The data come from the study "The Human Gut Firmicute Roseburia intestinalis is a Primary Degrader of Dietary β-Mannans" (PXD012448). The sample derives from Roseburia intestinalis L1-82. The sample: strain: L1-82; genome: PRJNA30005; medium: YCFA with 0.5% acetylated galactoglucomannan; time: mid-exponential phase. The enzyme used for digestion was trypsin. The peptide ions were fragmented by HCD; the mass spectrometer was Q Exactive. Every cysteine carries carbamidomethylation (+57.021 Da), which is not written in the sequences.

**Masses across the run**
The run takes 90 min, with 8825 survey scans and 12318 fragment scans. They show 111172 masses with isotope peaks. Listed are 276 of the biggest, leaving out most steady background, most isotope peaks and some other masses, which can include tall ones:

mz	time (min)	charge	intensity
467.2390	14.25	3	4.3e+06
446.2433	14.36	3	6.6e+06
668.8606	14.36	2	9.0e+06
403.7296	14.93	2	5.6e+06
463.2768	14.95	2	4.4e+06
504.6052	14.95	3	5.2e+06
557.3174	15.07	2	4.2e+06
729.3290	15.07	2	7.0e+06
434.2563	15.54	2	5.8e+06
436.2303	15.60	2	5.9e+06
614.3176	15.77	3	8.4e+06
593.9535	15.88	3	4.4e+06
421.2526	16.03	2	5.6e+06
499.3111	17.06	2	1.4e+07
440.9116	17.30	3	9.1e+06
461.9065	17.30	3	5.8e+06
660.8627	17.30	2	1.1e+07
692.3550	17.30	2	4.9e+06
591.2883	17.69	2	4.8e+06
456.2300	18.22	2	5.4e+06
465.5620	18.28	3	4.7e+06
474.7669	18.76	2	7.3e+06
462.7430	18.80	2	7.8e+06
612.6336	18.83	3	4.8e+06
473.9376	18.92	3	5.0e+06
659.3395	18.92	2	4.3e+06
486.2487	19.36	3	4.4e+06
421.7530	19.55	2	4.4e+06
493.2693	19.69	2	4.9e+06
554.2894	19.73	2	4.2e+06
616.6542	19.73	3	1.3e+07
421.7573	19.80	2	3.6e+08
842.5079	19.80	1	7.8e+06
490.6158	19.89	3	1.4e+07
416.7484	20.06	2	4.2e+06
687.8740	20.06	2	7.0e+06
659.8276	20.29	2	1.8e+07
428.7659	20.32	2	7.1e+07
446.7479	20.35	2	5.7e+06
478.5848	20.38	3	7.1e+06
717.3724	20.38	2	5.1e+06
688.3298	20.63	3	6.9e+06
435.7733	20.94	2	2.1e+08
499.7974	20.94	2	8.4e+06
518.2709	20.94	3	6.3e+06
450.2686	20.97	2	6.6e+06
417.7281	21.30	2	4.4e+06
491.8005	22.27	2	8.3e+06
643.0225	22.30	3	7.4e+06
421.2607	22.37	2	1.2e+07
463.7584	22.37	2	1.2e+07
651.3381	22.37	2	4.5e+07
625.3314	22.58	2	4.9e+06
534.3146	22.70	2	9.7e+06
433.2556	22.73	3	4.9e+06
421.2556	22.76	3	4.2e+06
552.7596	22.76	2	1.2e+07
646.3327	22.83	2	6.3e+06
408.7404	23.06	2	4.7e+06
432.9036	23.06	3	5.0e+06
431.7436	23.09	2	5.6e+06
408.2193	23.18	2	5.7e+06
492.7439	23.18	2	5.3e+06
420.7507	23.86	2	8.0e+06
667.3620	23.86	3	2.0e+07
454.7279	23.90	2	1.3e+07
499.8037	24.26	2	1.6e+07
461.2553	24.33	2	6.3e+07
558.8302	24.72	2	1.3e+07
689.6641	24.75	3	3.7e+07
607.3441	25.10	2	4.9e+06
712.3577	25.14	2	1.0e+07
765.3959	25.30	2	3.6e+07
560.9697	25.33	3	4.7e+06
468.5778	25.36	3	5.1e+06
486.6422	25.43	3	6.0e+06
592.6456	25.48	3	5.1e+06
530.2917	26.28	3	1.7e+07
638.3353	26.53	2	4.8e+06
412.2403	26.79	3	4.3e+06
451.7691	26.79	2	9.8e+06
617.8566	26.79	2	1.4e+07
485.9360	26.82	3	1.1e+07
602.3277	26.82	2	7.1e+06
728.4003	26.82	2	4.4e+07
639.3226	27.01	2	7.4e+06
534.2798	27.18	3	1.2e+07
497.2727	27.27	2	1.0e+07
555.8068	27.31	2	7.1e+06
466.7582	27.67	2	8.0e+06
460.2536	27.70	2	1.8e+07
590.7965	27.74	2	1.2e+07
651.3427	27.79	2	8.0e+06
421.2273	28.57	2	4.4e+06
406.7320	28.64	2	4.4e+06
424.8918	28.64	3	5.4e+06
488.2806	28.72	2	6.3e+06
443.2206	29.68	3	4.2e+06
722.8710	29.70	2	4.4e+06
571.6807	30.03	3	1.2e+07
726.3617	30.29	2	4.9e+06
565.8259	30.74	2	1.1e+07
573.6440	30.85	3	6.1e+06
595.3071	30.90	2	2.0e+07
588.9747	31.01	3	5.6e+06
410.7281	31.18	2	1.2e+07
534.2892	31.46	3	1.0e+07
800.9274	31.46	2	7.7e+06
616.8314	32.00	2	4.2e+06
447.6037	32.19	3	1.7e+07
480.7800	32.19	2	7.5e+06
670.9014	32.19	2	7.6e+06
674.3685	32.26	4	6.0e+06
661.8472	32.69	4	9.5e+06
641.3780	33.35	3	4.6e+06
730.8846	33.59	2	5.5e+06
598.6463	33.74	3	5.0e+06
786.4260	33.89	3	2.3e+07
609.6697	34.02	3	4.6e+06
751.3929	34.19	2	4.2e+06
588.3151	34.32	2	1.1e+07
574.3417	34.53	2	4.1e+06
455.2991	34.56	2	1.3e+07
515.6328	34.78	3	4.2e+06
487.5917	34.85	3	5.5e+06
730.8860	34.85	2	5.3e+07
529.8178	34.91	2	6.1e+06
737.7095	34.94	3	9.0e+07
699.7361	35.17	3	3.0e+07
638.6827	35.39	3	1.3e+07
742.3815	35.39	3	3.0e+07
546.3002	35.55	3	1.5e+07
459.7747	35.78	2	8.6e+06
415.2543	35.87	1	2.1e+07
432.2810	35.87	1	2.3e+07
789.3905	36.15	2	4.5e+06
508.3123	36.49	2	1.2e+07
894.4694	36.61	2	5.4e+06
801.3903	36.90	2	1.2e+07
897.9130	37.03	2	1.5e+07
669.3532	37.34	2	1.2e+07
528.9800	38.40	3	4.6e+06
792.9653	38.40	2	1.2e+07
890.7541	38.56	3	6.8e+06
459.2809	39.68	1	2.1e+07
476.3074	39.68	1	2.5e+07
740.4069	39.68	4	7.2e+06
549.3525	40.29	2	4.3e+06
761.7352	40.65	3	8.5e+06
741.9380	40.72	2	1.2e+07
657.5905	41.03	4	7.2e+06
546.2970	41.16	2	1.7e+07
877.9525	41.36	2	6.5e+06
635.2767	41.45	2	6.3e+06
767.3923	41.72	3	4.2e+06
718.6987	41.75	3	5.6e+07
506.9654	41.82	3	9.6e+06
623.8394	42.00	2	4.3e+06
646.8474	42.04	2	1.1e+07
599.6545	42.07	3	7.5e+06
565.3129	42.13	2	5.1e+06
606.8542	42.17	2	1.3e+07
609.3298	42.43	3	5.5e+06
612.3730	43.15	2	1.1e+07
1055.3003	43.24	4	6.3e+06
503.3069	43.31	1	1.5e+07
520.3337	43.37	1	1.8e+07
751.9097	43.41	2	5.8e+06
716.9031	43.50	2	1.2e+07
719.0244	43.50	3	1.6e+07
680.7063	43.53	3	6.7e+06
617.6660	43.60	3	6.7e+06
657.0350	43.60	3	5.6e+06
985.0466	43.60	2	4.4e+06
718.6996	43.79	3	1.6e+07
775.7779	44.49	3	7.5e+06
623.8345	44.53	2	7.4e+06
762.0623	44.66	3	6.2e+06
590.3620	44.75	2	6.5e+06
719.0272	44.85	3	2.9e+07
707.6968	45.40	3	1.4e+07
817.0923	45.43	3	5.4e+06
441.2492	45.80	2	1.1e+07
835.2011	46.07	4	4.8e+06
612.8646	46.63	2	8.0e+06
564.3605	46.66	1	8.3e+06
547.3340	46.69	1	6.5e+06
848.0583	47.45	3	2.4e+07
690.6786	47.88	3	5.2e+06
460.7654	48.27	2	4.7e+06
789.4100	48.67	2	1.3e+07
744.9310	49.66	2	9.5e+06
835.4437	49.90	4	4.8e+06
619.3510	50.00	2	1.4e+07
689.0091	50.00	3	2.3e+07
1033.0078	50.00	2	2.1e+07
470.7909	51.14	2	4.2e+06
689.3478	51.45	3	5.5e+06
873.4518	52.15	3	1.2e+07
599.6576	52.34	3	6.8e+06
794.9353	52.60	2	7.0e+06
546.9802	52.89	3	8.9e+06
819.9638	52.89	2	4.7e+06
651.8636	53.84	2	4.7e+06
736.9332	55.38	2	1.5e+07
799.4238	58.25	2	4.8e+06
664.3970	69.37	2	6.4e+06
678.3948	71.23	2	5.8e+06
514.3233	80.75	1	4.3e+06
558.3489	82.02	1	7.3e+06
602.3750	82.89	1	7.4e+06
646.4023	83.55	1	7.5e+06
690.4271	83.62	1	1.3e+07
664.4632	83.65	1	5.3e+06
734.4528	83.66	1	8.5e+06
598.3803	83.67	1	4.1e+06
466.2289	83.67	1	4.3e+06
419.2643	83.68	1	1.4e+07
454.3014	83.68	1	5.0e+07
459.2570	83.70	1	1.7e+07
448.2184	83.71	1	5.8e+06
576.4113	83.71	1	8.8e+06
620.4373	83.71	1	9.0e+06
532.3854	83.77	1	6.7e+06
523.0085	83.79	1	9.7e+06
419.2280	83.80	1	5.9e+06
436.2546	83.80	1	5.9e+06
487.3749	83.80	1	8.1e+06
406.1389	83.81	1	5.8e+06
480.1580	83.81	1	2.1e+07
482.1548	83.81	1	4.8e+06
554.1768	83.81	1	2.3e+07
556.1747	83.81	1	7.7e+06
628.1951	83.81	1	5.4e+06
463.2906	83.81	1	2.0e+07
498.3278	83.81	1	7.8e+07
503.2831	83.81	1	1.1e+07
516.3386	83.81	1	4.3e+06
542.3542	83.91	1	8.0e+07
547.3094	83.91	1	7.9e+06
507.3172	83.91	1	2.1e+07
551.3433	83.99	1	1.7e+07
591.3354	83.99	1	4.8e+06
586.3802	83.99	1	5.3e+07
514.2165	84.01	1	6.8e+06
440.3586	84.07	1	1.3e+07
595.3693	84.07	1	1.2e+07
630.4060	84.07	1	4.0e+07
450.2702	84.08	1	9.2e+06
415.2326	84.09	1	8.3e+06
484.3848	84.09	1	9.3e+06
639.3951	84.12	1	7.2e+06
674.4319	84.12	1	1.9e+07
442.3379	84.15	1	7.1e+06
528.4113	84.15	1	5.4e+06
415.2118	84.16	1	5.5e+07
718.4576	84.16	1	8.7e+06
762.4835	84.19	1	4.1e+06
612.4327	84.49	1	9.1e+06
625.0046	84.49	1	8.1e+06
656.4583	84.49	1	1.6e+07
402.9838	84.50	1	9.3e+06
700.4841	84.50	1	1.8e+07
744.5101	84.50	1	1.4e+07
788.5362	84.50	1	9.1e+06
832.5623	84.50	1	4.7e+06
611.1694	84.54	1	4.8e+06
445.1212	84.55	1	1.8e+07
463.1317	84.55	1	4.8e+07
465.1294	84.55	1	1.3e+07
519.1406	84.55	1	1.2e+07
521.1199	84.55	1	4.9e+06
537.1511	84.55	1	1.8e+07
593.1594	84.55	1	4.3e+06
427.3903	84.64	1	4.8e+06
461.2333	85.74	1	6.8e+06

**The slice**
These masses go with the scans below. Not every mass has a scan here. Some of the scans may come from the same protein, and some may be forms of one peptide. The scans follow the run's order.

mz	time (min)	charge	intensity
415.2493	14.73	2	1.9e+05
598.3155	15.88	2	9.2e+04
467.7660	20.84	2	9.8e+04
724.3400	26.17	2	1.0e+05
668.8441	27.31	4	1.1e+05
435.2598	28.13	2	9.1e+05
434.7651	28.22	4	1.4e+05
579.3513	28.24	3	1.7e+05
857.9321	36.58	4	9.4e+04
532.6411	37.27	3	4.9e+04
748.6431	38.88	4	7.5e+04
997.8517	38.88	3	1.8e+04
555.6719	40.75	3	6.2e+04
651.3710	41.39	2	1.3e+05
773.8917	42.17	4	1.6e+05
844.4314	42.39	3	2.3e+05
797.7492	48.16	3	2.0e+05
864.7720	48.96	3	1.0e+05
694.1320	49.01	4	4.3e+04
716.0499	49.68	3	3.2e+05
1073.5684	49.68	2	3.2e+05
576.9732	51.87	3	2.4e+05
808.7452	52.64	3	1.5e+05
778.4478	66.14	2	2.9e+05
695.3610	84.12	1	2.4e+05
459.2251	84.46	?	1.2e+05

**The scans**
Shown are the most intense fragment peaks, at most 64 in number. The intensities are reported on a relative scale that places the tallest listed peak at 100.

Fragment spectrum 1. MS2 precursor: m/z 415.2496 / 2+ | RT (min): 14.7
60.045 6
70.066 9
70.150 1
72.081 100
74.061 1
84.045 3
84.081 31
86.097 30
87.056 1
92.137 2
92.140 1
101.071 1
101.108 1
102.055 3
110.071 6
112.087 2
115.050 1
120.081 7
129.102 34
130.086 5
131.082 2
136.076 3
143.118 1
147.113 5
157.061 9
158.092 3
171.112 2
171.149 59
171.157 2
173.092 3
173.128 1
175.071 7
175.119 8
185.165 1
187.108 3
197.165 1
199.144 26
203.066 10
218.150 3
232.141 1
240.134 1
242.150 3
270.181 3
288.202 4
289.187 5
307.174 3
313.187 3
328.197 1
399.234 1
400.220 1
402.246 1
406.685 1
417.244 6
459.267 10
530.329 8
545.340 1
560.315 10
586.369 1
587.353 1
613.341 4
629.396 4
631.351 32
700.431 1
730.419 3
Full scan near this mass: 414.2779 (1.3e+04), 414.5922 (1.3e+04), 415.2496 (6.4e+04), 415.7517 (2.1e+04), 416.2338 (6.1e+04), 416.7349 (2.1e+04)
Fragment annotation:
y1 +R	175.119
y2 +G	232.141
y4 +GL	402.246
y5 +G	459.267
y6 +T	560.315
y7 +A	631.351
y8 +V	730.419
b2 +VV	199.144
b3 +A	270.181
y1-17	158.092
y3-17	328.197
y7-18	613.341
y7-18(2+)	307.174
a2	171.149
GG-28 internal	87.056
GG internal	115.050
VA-28 internal	143.118
VA internal	171.112
AT internal	173.092
V immonium	72.081
T immonium	74.061
L/I immonium	86.097
R-17 immonium	112.087
Plausible peptides:
  VVATGGLGR: near certain, 99%
Source protein: Type III pantothenate kinase (coaX, C7G5P8)

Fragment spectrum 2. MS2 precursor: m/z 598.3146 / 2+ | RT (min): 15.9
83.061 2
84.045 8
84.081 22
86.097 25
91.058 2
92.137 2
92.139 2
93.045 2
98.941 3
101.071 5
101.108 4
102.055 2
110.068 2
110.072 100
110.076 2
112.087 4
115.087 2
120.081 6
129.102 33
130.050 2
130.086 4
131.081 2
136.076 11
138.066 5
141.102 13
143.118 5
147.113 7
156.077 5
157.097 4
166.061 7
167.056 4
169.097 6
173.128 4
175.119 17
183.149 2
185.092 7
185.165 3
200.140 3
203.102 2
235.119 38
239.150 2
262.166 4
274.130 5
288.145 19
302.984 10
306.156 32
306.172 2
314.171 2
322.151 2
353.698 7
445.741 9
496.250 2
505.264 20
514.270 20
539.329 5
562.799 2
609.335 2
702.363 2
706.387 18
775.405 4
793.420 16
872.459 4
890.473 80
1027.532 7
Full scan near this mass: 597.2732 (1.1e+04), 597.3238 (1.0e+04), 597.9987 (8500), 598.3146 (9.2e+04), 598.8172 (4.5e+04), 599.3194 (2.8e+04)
Fragment annotation:
y1 +R	175.119
y4 +SAY	496.250
y5 +L	609.335
y6 +P	706.387
y6(2+)	353.698
y7 +S	793.420
y8 +P	890.473
y8(2+)	445.741
y9 +H	1027.532
y9(2+)	514.270
y10(2+) +P	562.799
b2 +AP	169.097
b3 +H	306.156
y7-18	775.405
y8-18	872.459
y9-18(2+)	505.264
b3-18	288.145
a2	141.102
PS-28 internal	157.097
PS internal	185.092
PH internal	235.119
HPS internal	322.151
L/I immonium	86.097
H immonium	110.072
R-17 immonium	112.087
Y immonium	136.076
Plausible peptides:
  APHPSPLSAYR: near certain, 99%
Source protein: Uracil-DNA glycosylase (ung, C7G6V5)

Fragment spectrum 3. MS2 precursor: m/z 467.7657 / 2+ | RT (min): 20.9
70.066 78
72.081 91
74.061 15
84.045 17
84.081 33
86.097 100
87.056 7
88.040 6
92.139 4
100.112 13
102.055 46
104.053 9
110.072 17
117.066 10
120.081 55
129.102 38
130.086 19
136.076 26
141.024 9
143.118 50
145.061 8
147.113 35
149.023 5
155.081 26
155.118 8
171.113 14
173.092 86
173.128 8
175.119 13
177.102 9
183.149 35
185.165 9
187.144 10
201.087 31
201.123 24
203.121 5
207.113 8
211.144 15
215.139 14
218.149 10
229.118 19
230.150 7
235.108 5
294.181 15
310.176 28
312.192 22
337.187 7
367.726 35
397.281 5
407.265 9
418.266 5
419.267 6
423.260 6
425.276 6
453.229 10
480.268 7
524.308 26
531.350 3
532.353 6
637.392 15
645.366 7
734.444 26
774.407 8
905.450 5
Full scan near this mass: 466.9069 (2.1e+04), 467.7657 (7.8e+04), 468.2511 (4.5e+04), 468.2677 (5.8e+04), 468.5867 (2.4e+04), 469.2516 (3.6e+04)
Fragment annotation:
y1 +K	147.113
y2 +Y	310.176
y3 +I	423.260
y4 +T	524.308
y5 +I	637.392
y6 +P	734.444
y6(2+)	367.726
b2 +AE	201.087
y1-18	129.102
y1-17	130.086
a2	173.092
PIT-18 internal	294.181
PIT internal	312.192
PITI internal	425.276
P immonium	70.066
T immonium	74.061
E-18 immonium	84.045
K-17 immonium	84.081
L/I immonium	86.097
E immonium	102.055
Y immonium	136.076
Plausible peptides:
  AEPITIYK: near certain, 99%
Source protein: DUF4364 domain-containing protein (RIL182_02980, C7GA80)

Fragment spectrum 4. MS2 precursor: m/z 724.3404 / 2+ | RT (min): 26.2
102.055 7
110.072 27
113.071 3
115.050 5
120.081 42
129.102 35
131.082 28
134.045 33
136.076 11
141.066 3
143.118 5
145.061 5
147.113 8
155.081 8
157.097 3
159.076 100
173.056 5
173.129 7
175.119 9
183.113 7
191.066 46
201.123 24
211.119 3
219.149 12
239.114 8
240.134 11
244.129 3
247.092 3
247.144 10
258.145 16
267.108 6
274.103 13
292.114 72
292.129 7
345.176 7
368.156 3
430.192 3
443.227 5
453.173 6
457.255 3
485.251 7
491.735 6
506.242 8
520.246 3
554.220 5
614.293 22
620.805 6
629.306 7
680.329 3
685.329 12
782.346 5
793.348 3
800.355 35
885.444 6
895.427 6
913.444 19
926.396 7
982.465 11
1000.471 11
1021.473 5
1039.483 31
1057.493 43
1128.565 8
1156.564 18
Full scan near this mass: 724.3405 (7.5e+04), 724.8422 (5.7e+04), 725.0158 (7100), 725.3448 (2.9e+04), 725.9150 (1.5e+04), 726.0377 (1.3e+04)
Fragment annotation: no assignments
Plausible peptides: no peptide assigned

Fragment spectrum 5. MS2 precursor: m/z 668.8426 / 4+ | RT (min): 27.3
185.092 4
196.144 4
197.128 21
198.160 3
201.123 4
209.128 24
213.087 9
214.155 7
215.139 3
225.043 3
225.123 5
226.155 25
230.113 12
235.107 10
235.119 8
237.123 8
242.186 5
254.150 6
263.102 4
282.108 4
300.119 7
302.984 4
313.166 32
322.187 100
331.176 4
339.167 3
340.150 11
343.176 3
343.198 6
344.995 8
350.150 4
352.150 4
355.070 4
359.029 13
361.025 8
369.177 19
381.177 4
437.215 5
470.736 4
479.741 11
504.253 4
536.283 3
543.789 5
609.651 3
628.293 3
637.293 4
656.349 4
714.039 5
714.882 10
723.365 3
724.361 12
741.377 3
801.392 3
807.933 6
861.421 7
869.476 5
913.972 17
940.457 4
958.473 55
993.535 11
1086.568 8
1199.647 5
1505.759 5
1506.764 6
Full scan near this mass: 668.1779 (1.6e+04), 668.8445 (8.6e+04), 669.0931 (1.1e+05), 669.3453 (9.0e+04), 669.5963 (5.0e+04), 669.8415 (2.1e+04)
Fragment annotation: no assignments
Plausible peptides: not identified

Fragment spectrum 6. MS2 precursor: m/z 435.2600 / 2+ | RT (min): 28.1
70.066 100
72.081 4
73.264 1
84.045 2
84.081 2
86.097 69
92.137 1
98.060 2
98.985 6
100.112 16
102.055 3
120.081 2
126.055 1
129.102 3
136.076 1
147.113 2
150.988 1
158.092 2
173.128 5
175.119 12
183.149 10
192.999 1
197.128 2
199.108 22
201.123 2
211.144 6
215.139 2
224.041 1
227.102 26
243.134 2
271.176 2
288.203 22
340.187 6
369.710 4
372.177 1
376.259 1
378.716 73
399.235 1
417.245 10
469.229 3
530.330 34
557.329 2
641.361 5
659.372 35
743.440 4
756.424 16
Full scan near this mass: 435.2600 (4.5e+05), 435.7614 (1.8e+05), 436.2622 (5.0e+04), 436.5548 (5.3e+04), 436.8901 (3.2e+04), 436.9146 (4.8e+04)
Fragment annotation:
y1 +R	175.119
y2 +I	288.203
y3 +E	417.245
y4 +I	530.330
y5 +E	659.372
y6 +P	756.424
y6(2+)	378.716
b2 +LP	211.144
b3 +E	340.187
y1-17	158.092
y2-17	271.176
y3-18	399.235
y5-18	641.361
y6-18(2+)	369.710
a2	183.149
PE-28 internal	199.108
EI-28 internal	215.139
PE internal	227.102
EI internal	243.134
EIE internal	372.177
PEIE internal	469.229
P immonium	70.066
E-18 immonium	84.045
L/I immonium	86.097
E immonium	102.055
Plausible peptides:
  LPEIEIR: near certain, 99%
Source protein: Type III pantothenate kinase (coaX, C7G5P8)

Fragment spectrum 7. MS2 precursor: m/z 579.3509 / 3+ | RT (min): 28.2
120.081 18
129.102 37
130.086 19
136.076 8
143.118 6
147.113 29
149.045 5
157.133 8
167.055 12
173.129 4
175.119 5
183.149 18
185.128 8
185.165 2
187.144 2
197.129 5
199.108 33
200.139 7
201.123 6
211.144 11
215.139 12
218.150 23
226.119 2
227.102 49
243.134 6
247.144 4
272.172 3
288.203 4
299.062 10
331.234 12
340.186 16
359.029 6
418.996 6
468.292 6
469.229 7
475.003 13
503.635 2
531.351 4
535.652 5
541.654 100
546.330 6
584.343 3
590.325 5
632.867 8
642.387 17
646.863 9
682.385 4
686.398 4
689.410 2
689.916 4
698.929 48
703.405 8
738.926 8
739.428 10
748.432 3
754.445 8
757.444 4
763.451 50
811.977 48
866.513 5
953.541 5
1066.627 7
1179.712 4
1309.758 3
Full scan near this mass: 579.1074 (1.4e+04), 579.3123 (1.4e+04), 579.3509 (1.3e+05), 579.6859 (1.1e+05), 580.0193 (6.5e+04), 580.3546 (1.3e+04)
Relative to scan 6, the neutral mass is about 866.53 Da heavier. The peaks in common include that scan's b2 and b3. Shifted by that mass, divided by the ion's charge: scan 6's y6(2+) to 811.977 (y14(2+) here).
Fragment annotation:
y1 +K	147.113
y2 +A	218.150
y3 +L	331.234
y5 +SI	531.351
y7 +PE	757.444
y11(2+)	642.387
y12(2+) +I	698.929
y13(2+) +E	763.451
y14(2+) +P	811.977
y14(3+)	541.654
b2 +LP	211.144
b3 +E	340.186
b11(2+)	646.863
b12(2+) +I	703.405
y1-18	129.102
y1-17	130.086
y2-18	200.139
y2-17	201.123
y7-18	739.428
y13-18(2+)	754.445
a2	183.149
LA-28 internal	157.133
LA internal	185.128
PE-28 internal	199.108
EI-28 internal	215.139
PE internal	227.102
EI internal	243.134
PEIE internal	469.229
Plausible peptides:
  LPEIEIRKPESILAK: near certain, 99%
Source protein: Type III pantothenate kinase (coaX, C7G5P8)

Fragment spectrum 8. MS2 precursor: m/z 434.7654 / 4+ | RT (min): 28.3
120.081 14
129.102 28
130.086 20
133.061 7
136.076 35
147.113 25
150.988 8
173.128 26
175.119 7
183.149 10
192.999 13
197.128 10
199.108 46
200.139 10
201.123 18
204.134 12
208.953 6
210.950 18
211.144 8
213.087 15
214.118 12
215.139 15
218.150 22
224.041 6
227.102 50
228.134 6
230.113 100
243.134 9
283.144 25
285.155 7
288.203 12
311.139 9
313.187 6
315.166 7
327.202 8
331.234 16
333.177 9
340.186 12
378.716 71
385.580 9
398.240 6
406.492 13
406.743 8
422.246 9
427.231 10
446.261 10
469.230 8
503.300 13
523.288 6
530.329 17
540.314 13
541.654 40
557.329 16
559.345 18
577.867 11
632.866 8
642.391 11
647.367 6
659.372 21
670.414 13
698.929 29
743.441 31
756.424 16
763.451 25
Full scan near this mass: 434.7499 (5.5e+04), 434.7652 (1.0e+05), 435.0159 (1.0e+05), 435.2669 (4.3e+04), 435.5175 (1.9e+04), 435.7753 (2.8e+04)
The same neutral mass as scan 7, at another charge and at about the same time. Recurring here: that scan's b3, y1, y2, y3, y11(2+), y12(2+), y13(2+) and y14(3+).
Fragment annotation:
y1 +K	147.113
y2 +A	218.150
y3 +L	331.234
y10(2+)	577.867
y10(3+)	385.580
y11(2+) +E	642.391
y12(2+) +I	698.929
y13(2+) +E	763.451
y14(3+) +P	541.654
y14(4+)	406.492
b2 +LP	211.144
b3 +E	340.186
b8(3+)	327.202
y1-18	129.102
y1-17	130.086
y2-18	200.139
y2-17	201.123
a2	183.149
PEIE internal	469.230
y14(4+) iso1	406.743
Plausible peptides:
  LPEIEIRKPESILAK: near certain, 99%
Source protein: Type III pantothenate kinase (coaX, C7G5P8)

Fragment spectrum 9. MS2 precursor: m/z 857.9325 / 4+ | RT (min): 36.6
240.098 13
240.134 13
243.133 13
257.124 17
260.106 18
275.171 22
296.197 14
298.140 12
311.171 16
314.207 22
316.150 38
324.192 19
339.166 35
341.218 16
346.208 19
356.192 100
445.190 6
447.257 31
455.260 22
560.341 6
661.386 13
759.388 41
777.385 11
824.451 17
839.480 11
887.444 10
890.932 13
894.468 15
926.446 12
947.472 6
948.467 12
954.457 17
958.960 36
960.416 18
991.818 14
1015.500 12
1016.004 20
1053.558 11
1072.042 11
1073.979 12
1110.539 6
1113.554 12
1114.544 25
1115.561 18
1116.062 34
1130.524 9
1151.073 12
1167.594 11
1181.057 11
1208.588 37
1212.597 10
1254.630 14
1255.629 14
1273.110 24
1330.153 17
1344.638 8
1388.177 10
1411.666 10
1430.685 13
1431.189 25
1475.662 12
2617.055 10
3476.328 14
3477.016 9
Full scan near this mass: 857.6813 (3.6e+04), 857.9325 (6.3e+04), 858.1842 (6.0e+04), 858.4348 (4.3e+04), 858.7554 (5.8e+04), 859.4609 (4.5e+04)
Fragment annotation:
y3 +AGK	275.171
y4 +A	346.208
y5 +T	447.257
y6 +I	560.341
y7 +T	661.386
y8 +Y	824.451
y10 +TQ	1053.558
y11 +N	1167.594
y12 +S	1254.630
y18(2+)	958.960
y19(2+) +I	1015.500
y20(2+) +L	1072.042
y21(2+) +S	1115.561
y22(2+) +A	1151.073
y23(2+) +D	1208.588
y24(2+) +E	1273.110
y27(2+) +SDL	1430.685
y28(3+) +L	991.818
b3 +VQQ	356.192
b4 +V	455.260
b3-17	339.166
b10-17	1110.539
LE internal	243.133
QQ internal	257.124
SLI-18 internal	296.197
LSD-18 internal	298.140
SLI internal	314.207
LSD internal	316.150
QVL internal	341.218
SDLE internal	445.190
y19(2+) iso1	1016.004
y21(2+) iso1	1116.062
y12 iso1	1255.629
y27(2+) iso1	1431.189
Plausible peptides:
  VQQVLSDLEDASLIHAESTHSNTQYTITAAGK via the M+1 peak: near certain, 99%
Source protein: DUF4364 domain-containing protein (RIL182_02980, C7GA80)

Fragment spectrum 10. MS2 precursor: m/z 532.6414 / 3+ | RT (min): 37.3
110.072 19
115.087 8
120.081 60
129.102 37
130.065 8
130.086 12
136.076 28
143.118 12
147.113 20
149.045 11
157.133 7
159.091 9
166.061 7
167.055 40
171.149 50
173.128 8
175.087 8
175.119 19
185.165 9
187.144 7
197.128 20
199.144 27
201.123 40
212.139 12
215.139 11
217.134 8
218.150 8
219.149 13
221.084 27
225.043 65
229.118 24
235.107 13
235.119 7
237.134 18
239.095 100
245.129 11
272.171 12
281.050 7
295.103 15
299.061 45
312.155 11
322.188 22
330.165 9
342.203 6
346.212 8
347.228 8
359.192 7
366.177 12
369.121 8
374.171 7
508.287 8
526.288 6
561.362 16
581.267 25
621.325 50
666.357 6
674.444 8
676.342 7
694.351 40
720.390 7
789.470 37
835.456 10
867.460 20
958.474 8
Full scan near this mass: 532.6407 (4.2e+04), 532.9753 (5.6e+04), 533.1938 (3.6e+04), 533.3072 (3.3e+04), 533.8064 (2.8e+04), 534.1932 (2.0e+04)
Fragment annotation:
y1 +K	147.113
y3 +TV	347.228
y5 +TL	561.362
y6 +L	674.444
y7 +D	789.470
b2 +VH	237.134
b3 +E	366.177
b5 +TN	581.267
b6 +L	694.351
y1-18	129.102
y1-17	130.086
b6-18	676.342
a6	666.357
H immonium	110.072
Plausible peptides:
  VHETNLIDLTLTVK: near certain, 99%
Source protein: DUF4364 domain-containing protein (RIL182_02980, C7GA80)

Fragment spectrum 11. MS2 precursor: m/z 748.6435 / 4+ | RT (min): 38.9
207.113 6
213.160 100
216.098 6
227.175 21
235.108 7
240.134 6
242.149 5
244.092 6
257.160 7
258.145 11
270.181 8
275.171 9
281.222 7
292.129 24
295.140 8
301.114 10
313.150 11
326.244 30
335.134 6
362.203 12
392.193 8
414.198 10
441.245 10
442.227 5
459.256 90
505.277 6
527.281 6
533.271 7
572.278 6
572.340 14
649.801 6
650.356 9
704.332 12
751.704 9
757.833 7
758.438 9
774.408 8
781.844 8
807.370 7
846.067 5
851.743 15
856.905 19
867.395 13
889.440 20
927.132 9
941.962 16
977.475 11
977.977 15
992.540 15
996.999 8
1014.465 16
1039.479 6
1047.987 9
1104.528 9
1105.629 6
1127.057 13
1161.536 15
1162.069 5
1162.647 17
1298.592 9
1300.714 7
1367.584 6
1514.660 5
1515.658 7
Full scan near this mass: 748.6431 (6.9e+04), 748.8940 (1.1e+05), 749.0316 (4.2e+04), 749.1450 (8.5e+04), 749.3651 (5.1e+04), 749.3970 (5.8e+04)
Fragment annotation:
y2 +QK	275.171
y3 +S	362.203
y4 +P	459.256
y5 +L	572.340
y7 +SV	758.438
y9 +SF	992.540
y10 +L	1105.629
y11 +G	1162.647
y12(2+) +H	650.356
y18(2+)	996.999
y20(2+) +PY	1127.057
y20(3+)	751.704
y23(3+) +GQD	851.743
y24(3+) +L	889.440
y25(3+) +I	927.132
b2 +VL	213.160
b3 +I	326.244
y2-18	257.160
y2-17	258.145
y4-18	441.245
y4-17	442.227
SF-28 internal	207.113
SQ internal	216.098
LI internal	227.175
SF internal	235.108
QD internal	244.092
PSQ-18 internal	295.140
GQD internal	301.114
PSQ internal	313.150
LGQD internal	414.198
Plausible peptides:
  VLILGQDPYHNENQAHGLSFSVLPSQK: near certain, 99%
Source protein: Uracil-DNA glycosylase (ung, C7G6V5)

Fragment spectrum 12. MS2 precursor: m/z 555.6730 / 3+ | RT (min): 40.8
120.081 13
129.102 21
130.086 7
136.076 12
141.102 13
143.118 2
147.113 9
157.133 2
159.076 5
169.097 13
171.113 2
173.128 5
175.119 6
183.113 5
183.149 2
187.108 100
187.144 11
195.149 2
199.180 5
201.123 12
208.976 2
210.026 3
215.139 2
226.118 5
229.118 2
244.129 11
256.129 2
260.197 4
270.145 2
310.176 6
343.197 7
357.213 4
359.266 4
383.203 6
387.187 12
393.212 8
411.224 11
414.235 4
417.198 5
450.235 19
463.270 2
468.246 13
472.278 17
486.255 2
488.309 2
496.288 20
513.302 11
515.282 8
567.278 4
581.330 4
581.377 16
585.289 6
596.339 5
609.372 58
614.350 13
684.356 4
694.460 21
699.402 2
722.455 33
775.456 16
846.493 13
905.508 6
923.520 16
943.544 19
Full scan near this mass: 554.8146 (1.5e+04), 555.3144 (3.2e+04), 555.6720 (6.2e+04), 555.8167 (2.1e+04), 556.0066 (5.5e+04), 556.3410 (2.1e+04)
Fragment annotation:
y1 +K	147.113
y2 +L	260.197
y3 +V	359.266
y4 +E	488.309
y7 +SSL	775.456
y8 +A	846.493
y9 +P	943.544
y9(2+)	472.278
b3 +RPE	383.203
b4 +L	496.288
b5 +L	609.372
b6 +I	722.455
y1-18	129.102
y1-17	130.086
y9-18(2+)	463.270
a5	581.377
a6	694.460
PAS internal	256.129
SSLE internal	417.198
PASSLE internal	585.289
Plausible peptides:
  RPELLIPASSLEVLK: near certain, 99%
Source protein: Peptidase, U32 family (ydcP_2, C7GD37)

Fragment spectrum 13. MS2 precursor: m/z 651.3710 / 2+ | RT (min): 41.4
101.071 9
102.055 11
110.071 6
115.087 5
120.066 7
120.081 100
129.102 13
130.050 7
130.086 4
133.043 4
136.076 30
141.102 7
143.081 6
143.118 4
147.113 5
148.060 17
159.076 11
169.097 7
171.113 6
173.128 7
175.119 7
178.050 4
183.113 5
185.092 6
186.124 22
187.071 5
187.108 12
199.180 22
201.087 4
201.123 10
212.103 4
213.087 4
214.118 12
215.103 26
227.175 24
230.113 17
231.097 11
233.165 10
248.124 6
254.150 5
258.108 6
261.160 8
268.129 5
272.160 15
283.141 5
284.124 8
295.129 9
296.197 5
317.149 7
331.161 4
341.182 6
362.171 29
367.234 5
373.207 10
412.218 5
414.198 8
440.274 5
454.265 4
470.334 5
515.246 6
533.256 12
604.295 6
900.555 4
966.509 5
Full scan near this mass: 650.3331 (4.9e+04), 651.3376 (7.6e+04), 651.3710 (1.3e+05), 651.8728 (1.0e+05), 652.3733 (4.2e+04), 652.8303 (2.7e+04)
Fragment annotation: no assignments
Plausible peptides: unknown

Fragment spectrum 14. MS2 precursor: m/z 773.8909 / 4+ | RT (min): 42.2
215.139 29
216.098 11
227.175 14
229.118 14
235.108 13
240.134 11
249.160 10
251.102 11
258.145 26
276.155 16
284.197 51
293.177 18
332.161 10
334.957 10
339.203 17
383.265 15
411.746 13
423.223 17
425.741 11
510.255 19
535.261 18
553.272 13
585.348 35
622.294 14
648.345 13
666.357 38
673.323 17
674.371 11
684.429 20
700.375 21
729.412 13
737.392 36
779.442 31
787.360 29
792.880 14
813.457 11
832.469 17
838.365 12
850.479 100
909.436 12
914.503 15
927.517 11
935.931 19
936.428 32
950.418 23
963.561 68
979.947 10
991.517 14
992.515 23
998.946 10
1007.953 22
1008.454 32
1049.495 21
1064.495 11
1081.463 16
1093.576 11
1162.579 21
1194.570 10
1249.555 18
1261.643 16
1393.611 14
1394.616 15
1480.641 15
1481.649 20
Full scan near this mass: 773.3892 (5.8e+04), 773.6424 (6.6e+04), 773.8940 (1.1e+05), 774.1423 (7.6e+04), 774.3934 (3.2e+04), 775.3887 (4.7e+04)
Fragment annotation:
y2 +EK	276.155
y3 +F	423.223
y4 +S	510.255
y5 +Y	673.323
y6 +N	787.360
y7 +Y	950.418
y8 +M	1081.463
y10 +PA	1249.555
y12 +GS	1393.611
y13 +S	1480.641
y17(2+)	935.931
y19(2+) +GS	1007.953
y20(2+) +I	1064.495
b3 +ISG	258.145
b6 +HTG	553.272
b7 +L	666.357
b8 +L	779.442
b9 +A	850.479
b9(2+)	425.741
b10 +L	963.561
y19-18(2+)	998.946
b3-18	240.134
b6-18	535.261
b7-18	648.345
b9-18	832.469
LL internal	227.175
SF internal	235.108
YS internal	251.102
GLL internal	284.197
y17(2+) iso1	936.428
y19(2+) iso1	1008.454
y12 iso1	1394.616
y13 iso1	1481.649
Plausible peptides:
  ISGHTGLLALIGSPVGHSGSPAMYNYSFEK via the M+2 peak: near certain, 99%
Source protein: Shikimate dehydrogenase (NADP(+)) (aroE_1, A0A173VUY0)

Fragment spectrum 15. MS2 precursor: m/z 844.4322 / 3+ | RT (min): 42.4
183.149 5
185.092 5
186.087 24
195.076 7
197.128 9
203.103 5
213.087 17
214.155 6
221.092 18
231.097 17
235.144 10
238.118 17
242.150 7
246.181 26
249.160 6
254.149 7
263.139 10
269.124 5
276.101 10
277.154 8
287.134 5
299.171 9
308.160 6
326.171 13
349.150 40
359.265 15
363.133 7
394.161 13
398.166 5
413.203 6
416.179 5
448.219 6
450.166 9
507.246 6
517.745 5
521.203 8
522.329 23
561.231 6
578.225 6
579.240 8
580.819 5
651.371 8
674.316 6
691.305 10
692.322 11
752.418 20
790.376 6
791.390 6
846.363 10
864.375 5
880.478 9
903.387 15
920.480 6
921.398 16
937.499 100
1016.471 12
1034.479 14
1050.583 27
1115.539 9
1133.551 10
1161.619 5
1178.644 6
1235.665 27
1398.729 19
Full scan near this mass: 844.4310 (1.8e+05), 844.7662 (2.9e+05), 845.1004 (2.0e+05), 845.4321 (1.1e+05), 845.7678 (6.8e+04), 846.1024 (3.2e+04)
Fragment annotation:
y2 +VK	246.181
y3 +I	359.265
y4 +Y	522.329
y5 +E	651.371
y6 +T	752.418
y7 +Q	880.478
y8 +G	937.499
y9 +I	1050.583
y10 +Q	1178.644
y11 +G	1235.665
y12 +Y	1398.729
b2 +ET	231.097
b8	864.375
b9 +G	921.398
b10 +L	1034.479
b11 +V	1133.551
y8-17	920.480
y10-17	1161.619
y10-18(2+)	580.819
b2-18	213.087
b3-18	326.171
b4-18	413.203
b8-18	846.363
b9-18	903.387
b10-18	1016.471
b11-18	1115.539
a2	203.103
GQ internal	186.087
QI-28 internal	214.155
YG internal	221.092
VY-28 internal	235.144
QI internal	242.150
YI-28 internal	249.160
VY internal	263.139
GQT-18 internal	269.124
M(ox)Q internal	276.101
YI internal	277.154
GQT internal	287.134
GQI internal	299.171
YGQ internal	349.150
SM(ox)Q internal	363.133
TEY internal	394.161
GQTE internal	416.179
VYGQ internal	448.219
SSM(ox)Q internal	450.166
TEYI internal	507.246
Plausible peptides:
  ETISSM(ox)QAGLVYGQIGQTEYIVK: near certain, 99%
Source protein: Type III pantothenate kinase (coaX, C7G5P8)

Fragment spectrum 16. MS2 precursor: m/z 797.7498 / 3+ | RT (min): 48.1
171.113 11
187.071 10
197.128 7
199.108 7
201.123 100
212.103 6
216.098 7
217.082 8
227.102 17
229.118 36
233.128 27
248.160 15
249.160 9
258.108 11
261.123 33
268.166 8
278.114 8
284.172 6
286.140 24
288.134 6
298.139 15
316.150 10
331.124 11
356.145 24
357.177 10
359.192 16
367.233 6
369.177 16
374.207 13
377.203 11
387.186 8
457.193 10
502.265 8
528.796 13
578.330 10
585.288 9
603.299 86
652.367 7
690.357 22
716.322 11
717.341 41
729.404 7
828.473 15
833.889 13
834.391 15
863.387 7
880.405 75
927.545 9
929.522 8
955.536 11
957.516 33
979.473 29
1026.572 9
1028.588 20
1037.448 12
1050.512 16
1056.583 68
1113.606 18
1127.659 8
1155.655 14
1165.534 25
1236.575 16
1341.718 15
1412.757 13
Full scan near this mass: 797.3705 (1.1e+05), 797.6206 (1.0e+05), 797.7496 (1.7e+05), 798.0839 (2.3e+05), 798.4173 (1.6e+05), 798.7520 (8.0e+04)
Fragment annotation:
y2 +TK	248.160
y3 +E	377.203
y5 +PE	603.299
y6 +N	717.341
y7 +Y	880.405
y8 +V	979.473
y9 +A	1050.512
y10 +D	1165.534
y11 +A	1236.575
b2 +DL	229.118
b3 +S	316.150
b4 +A	387.186
b6 +FR	690.357
b9 +PGL	957.516
b10 +V	1056.583
b10(2+)	528.796
b11 +V	1155.655
b11(2+)	578.330
b13 +AD	1341.718
b14 +A	1412.757
y3-18	359.192
y5-18	585.288
b3-18	298.139
b4-18	369.177
a2	201.123
a9	929.522
a10	1028.588
a11	1127.659
GL internal	171.113
AD internal	187.071
PE-28 internal	199.108
NP internal	212.103
PE internal	227.102
ADA internal	258.108
PGL internal	268.166
YN internal	278.114
VAD internal	286.140
PEE internal	356.145
VADA internal	357.177
PGLV internal	367.233
PEET internal	457.193
Plausible peptides:
  DLSAFRPGLVVADAVYNPEETK: near certain, 99%
Source protein: Shikimate dehydrogenase (NADP(+)) (aroE_1, A0A173VUY0)

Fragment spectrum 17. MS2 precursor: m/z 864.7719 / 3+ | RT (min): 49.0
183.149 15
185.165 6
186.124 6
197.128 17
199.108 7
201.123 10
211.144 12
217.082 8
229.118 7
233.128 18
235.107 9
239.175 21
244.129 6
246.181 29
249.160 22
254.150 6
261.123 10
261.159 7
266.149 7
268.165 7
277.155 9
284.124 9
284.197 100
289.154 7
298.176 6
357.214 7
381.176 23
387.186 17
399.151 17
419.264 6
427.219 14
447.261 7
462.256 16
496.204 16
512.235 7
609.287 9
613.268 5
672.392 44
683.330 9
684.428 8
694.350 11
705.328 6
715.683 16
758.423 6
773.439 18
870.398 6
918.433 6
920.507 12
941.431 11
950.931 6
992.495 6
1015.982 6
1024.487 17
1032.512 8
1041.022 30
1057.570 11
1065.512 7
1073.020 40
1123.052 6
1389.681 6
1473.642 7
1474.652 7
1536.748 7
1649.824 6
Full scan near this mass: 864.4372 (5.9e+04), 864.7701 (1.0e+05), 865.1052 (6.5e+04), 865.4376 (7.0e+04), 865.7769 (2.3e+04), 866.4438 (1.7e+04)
Fragment annotation:
y2 +VK	246.181
y4 +SE	462.256
y6 +PL	672.392
y7 +T	773.439
y8 +F	920.507
y9 +H	1057.570
y12 +NAM(ox)	1389.681
y13 +F	1536.748
y14 +I	1649.824
y18(2+)	1024.487
y19(2+) +P	1073.020
b3 +AVI	284.197
b4 +Y	447.261
b19(2+)	1065.512
y3-18	357.214
y18-64(2+)	992.495
y18-17(2+)	1015.982
y19-64(2+)	1041.022
a4	419.264
PL-28 internal	183.149
TP internal	199.108
LS internal	201.123
PL internal	211.144
SE internal	217.082
DI internal	229.118
YP-28 internal	233.128
IY-28 internal	249.160
YP internal	261.123
IF internal	261.159
PPA internal	266.149
IY internal	277.155
PAD internal	284.124
PLS internal	298.176
PPAD internal	381.176
PADD internal	399.151
PLSE internal	427.219
PPADD internal	496.204
PADDI internal	512.235
PPADDI internal	609.287
Plausible peptides:
  AVIYPPADDIFNAM(ox)HFTPLSEVK via the M+1 peak: near certain, 99%
Source protein: Uracil-DNA glycosylase (ung, C7G6V5)

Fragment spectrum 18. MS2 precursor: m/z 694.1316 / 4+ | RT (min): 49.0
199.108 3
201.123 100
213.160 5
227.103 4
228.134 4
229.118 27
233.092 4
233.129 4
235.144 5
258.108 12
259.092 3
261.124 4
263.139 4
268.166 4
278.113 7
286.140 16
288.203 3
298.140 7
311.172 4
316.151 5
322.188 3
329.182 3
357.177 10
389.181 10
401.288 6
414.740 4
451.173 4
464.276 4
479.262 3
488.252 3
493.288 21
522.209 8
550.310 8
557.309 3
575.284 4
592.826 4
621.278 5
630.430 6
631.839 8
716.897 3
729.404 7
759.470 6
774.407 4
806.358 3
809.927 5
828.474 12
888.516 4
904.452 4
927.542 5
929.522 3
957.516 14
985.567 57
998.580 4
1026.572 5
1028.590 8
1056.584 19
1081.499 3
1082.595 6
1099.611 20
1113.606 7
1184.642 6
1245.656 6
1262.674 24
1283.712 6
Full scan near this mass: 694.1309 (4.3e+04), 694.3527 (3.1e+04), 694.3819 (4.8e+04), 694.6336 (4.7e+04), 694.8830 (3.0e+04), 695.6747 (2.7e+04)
Relative to scan 16, this peptide measures about 382.27 Da heavier. The peaks in common include scan 16's b2, b3, b9 and b10. Shifted by that mass: scan 16's y2 to 630.430 (y5 here), y3 to 759.470 (y6 here), y5 to 985.567 (y8 here), y6 to 1099.611 (y9 here), y7 to 1262.674 (y10 here).
Fragment annotation:
y2 +LR	288.203
y3 +L	401.288
y5 +TK	630.430
y6 +E	759.470
y7 +E	888.516
y8 +P	985.567
y8(2+)	493.288
y9 +N	1099.611
y9(2+)	550.310
y10 +Y	1262.674
y10(2+)	631.839
y12(2+) +AV	716.897
y13(2+) +D	774.407
y14(2+) +A	809.927
b2 +DL	229.118
b3 +S	316.151
b9	957.516
b9(2+)	479.262
b10 +V	1056.584
y9-17	1082.595
y10-17	1245.656
b3-18	298.140
a2	201.123
a9	929.522
a10	1028.590
PE-28 internal	199.108
LV internal	213.160
PE internal	227.103
VY-28 internal	235.144
ADA internal	258.108
EE internal	259.092
VY internal	263.139
PGL internal	268.166
YN internal	278.113
VAD internal	286.140
VADA internal	357.177
Plausible peptides:
  DLSAFRPGLVVADAVYNPEETKLLR: near certain, 99%
Source protein: Shikimate dehydrogenase (NADP(+)) (aroE_1, A0A173VUY0)

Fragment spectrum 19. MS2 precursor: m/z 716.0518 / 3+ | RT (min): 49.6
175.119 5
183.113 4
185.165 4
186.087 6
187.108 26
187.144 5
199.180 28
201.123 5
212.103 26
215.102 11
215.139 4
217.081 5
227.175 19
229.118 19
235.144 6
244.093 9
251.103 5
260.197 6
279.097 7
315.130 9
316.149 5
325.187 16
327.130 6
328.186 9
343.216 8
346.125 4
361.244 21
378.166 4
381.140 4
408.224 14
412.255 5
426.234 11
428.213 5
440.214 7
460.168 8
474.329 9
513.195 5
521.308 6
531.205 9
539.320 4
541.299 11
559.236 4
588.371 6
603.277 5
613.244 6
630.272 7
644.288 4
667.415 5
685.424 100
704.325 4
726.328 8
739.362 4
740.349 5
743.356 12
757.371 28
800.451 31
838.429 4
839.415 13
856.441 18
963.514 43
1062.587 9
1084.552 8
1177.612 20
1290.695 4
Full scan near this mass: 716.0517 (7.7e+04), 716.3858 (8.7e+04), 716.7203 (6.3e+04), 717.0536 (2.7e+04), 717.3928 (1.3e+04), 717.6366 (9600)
Fragment annotation:
y2 +LK	260.197
y3 +T	361.244
y4 +L	474.329
y5 +N	588.371
y6 +P	685.424
y6(2+)	343.216
y7 +D	800.451
y8 +Y	963.514
y9 +V	1062.587
y10 +D	1177.612
y11 +I	1290.695
b2 +II	227.175
b4 +AN	412.255
b5 +E	541.299
b7 +TD	757.371
b8 +V	856.441
b10 +ID	1084.552
y6-18	667.415
b7-18	739.362
b7-17	740.349
b8-18	838.429
b8-17	839.415
a2	199.180
AN internal	186.087
DV-28 internal	187.108
LT-28 internal	187.144
ID-28 internal	201.123
PN internal	212.103
DV internal	215.102
LT internal	215.139
TD internal	217.081
ID internal	229.118
NE internal	244.093
YD-28 internal	251.103
YD internal	279.097
ANE internal	315.130
TDV internal	316.149
PNL internal	325.187
DPN internal	327.130
DVI internal	328.186
ETD internal	346.125
DVY internal	378.166
PNLT internal	426.234
IANE internal	428.213
DPNL internal	440.214
NETD internal	460.168
PNLTL internal	539.320
Plausible peptides:
  IIANETDVIDVYDPNLTLK: near certain, 99%
Source protein: Type III pantothenate kinase (coaX, C7G5P8)

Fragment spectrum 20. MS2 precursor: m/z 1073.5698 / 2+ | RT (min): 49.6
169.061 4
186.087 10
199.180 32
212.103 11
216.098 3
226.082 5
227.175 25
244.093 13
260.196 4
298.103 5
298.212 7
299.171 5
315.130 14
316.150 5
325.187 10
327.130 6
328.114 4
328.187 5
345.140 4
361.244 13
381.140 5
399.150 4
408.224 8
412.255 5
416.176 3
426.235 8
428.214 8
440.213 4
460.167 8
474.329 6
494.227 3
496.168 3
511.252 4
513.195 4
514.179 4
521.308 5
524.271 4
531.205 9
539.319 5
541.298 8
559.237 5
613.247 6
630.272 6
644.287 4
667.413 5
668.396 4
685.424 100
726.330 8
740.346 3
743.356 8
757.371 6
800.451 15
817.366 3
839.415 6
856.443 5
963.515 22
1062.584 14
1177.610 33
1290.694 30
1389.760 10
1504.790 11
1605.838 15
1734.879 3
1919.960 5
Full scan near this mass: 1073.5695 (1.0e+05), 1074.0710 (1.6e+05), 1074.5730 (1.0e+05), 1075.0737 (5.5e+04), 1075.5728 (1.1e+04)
The same neutral mass as scan 19, at another charge and at about the same time. Shared peaks include that scan's y3, y4, y6, y7, y8, y9, y10 and y11.
Fragment annotation:
y2 +LK	260.196
y3 +T	361.244
y4 +L	474.329
y6 +PN	685.424
y7 +D	800.451
y8 +Y	963.515
y9 +V	1062.584
y10 +D	1177.610
y11 +I	1290.694
y12 +V	1389.760
y13 +D	1504.790
y14 +T	1605.838
y15 +E	1734.879
y17 +AN	1919.960
b2 +II	227.175
b3 +A	298.212
b4 +N	412.255
b5 +E	541.298
b7 +TD	757.371
b8 +V	856.443
y6-18	667.413
y6-17	668.396
b5-17	524.271
b7-17	740.346
b8-17	839.415
a2	199.180
AN internal	186.087
PN internal	212.103
NE-28 internal	216.098
NE-18 internal	226.082
NE internal	244.093
IAN internal	299.171
ANE internal	315.130
TDV internal	316.150
PNL internal	325.187
DPN internal	327.130
DVI internal	328.187
NET internal	345.140
ANET internal	416.176
PNLT internal	426.235
IANE internal	428.214
DPNL internal	440.213
NETD internal	460.167
PNLTL internal	539.319
Plausible peptides:
  IIANETDVIDVYDPNLTLK: near certain, 99%
Source protein: Type III pantothenate kinase (coaX, C7G5P8)

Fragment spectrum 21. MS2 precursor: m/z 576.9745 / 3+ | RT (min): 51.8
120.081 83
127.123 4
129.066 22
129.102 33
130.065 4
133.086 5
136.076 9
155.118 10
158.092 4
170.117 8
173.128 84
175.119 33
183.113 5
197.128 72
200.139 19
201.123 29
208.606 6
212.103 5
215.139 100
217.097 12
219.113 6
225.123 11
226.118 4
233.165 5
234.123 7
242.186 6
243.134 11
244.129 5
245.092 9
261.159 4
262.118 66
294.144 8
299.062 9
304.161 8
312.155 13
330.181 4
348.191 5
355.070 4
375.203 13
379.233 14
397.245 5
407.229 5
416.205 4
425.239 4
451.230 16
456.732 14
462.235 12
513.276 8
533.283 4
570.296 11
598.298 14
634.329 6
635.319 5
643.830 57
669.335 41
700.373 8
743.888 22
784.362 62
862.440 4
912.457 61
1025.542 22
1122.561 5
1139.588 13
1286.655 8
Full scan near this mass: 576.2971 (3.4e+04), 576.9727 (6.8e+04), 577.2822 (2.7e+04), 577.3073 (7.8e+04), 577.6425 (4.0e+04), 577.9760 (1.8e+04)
Fragment annotation:
y1 +R	175.119
y2 +E	304.161
y3 +F	451.230
y3(2+)	226.118
y4 +F	598.298
y5 +A	669.335
y6 +D	784.362
y7 +K	912.457
y7(2+)	456.732
y8 +I	1025.542
y8(2+)	513.276
y9 +N	1139.588
y9(2+)	570.296
y10 +F	1286.655
y10(2+)	643.830
y11(2+) +I	700.373
y12(2+) +S	743.888
b2 +EI	243.134
y1-17	158.092
y9-17	1122.561
y10-17(2+)	635.319
b2-18	225.123
b3-18	312.155
b4-18	425.239
a2	215.139
IS-28 internal	173.128
IS-18 internal	183.113
IS internal	201.123
AF internal	219.113
IF-28 internal	233.165
FN-28 internal	234.123
IK internal	242.186
KD internal	244.129
IF internal	261.159
FN internal	262.118
SIF-18 internal	330.181
SIF internal	348.191
IFN internal	375.203
SIFN internal	462.235
F immonium	120.081
Plausible peptides:
  EISIFNIKDAFFER: near certain, 99%
Source protein: Shikimate dehydrogenase (NADP(+)) (aroE_1, A0A173VUY0)

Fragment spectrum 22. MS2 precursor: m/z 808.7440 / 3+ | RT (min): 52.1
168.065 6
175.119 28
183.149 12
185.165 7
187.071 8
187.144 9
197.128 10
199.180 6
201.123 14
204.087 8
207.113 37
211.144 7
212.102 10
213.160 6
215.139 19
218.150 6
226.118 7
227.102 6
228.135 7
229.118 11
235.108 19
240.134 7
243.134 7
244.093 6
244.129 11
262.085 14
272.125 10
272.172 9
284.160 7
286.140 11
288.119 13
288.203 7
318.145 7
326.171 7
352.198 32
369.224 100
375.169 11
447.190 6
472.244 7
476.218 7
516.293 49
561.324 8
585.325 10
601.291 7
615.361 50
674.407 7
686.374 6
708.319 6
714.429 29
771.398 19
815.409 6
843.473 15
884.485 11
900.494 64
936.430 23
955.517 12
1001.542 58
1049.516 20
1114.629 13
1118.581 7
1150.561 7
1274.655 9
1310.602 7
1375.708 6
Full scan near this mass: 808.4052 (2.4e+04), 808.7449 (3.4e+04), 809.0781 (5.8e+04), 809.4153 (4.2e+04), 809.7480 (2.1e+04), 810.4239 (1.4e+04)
Fragment annotation: no assignments
Plausible peptides: unidentified

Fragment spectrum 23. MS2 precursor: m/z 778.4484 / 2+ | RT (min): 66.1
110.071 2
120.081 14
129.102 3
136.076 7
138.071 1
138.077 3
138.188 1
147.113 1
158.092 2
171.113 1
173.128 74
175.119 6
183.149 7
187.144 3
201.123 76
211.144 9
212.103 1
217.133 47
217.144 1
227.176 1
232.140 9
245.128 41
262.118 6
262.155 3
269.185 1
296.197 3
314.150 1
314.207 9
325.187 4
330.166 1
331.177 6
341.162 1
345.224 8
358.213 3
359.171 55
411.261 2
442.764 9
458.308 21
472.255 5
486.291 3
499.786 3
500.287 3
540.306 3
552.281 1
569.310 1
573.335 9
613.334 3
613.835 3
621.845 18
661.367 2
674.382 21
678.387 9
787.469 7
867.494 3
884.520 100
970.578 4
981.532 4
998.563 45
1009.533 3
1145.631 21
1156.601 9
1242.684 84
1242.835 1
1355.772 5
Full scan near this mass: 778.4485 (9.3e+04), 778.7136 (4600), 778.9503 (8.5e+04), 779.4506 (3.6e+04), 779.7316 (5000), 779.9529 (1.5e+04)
Fragment annotation:
y1 +R	175.119
y2 +G	232.140
y3 +L	345.224
y4 +L	458.308
y5 +D	573.335
y6 +T	674.382
y7 +I	787.469
y8 +P	884.520
y8(2+)	442.764
y9 +N	998.563
y9(2+)	499.786
y10 +F	1145.631
y11 +P	1242.684
y11(2+)	621.845
y12 +L	1355.772
y12(2+)	678.387
b2 +SI	201.123
b3 +L	314.207
b4 +P	411.261
y1-17	158.092
y8-17	867.494
y9-17	981.532
y11-17(2+)	613.334
b3-18	296.197
a2	173.128
LG internal	171.113
LP-28 internal	183.149
LP internal	211.144
NP internal	212.103
PF-28 internal	217.133
IL internal	227.176
PF internal	245.128
FN internal	262.118
NPI internal	325.187
ITD internal	330.166
LPF internal	358.213
PFN internal	359.171
LPFN internal	472.255
PITDL internal	540.306
PFNPI internal	569.310
F immonium	120.081
y9(2+) iso1	500.287
y11-17(2+) iso1	613.835
Plausible peptides:
  SILPFNPITDLLGR: near certain, 99%
Source protein: Demethylrebeccamycin-D-glucose O-methyltransferase (rebM, C7GHK6)

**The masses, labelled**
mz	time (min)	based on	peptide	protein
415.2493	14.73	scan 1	VVATGGLGR	coaX
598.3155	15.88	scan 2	APHPSPLSAYR	ung
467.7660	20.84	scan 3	AEPITIYK	DUF4364 domain-containing protein (C7GA80)
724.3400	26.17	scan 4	unassigned	-
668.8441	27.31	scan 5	unassigned	-
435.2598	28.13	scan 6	LPEIEIR	coaX
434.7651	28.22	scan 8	LPEIEIRKPESILAK	coaX
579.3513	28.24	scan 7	LPEIEIRKPESILAK	coaX
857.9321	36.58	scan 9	VQQVLSDLEDASLIHAESTHSNTQYTITAAGK via the M+1 peak	DUF4364 domain-containing protein (C7GA80)
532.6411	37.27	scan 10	VHETNLIDLTLTVK	DUF4364 domain-containing protein (C7GA80)
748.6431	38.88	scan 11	VLILGQDPYHNENQAHGLSFSVLPSQK	ung
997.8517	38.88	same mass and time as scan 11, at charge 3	VLILGQDPYHNENQAHGLSFSVLPSQK	ung
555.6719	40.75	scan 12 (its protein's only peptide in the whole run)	RPELLIPASSLEVLK	Peptidase, U32 family (C7GD37) (rests on one peptide)
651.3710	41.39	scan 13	unassigned	-
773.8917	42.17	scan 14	ISGHTGLLALIGSPVGHSGSPAMYNYSFEK via the M+2 peak	Shikimate dehydrogenase (NADP(+)) (A0A173VUY0)
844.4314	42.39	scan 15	ETISSM(ox)QAGLVYGQIGQTEYIVK	coaX
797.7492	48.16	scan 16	DLSAFRPGLVVADAVYNPEETK	Shikimate dehydrogenase (NADP(+)) (A0A173VUY0)
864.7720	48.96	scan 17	AVIYPPADDIFNAM(ox)HFTPLSEVK via the M+1 peak	ung
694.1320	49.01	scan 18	DLSAFRPGLVVADAVYNPEETKLLR	Shikimate dehydrogenase (NADP(+)) (A0A173VUY0)
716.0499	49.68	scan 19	IIANETDVIDVYDPNLTLK	coaX
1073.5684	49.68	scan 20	IIANETDVIDVYDPNLTLK	coaX
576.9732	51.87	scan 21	EISIFNIKDAFFER	Shikimate dehydrogenase (NADP(+)) (A0A173VUY0)
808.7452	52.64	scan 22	unassigned	-
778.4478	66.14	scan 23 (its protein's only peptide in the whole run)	SILPFNPITDLLGR	rebM (rests on one peptide)
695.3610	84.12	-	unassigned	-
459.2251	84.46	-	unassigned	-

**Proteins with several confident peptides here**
- Scans 1, 6, 7, 8, 15, 19 and 20: 5 peptides of Type III pantothenate kinase (coaX, C7G5P8). These scans cover residues 168-205 and 218-245 of its 263 residues.
- Scans 2, 11 and 17: 3 peptides of Uracil-DNA glycosylase (ung, C7G6V5). These scans cover residues 35-84 and 185-195 of its 225 residues.
- Scans 3, 9 and 10: 3 peptides of DUF4364 domain-containing protein (RIL182_02980, C7GA80). These scans cover residues 2-9, 43-74 and 129-142 of its 171 residues.
- Scans 14, 16, 18 and 21: 4 peptides of Shikimate dehydrogenase (NADP(+)) (aroE_1, A0A173VUY0). These scans cover residues 5-34, 152-165 and 222-246 of its 289 residues.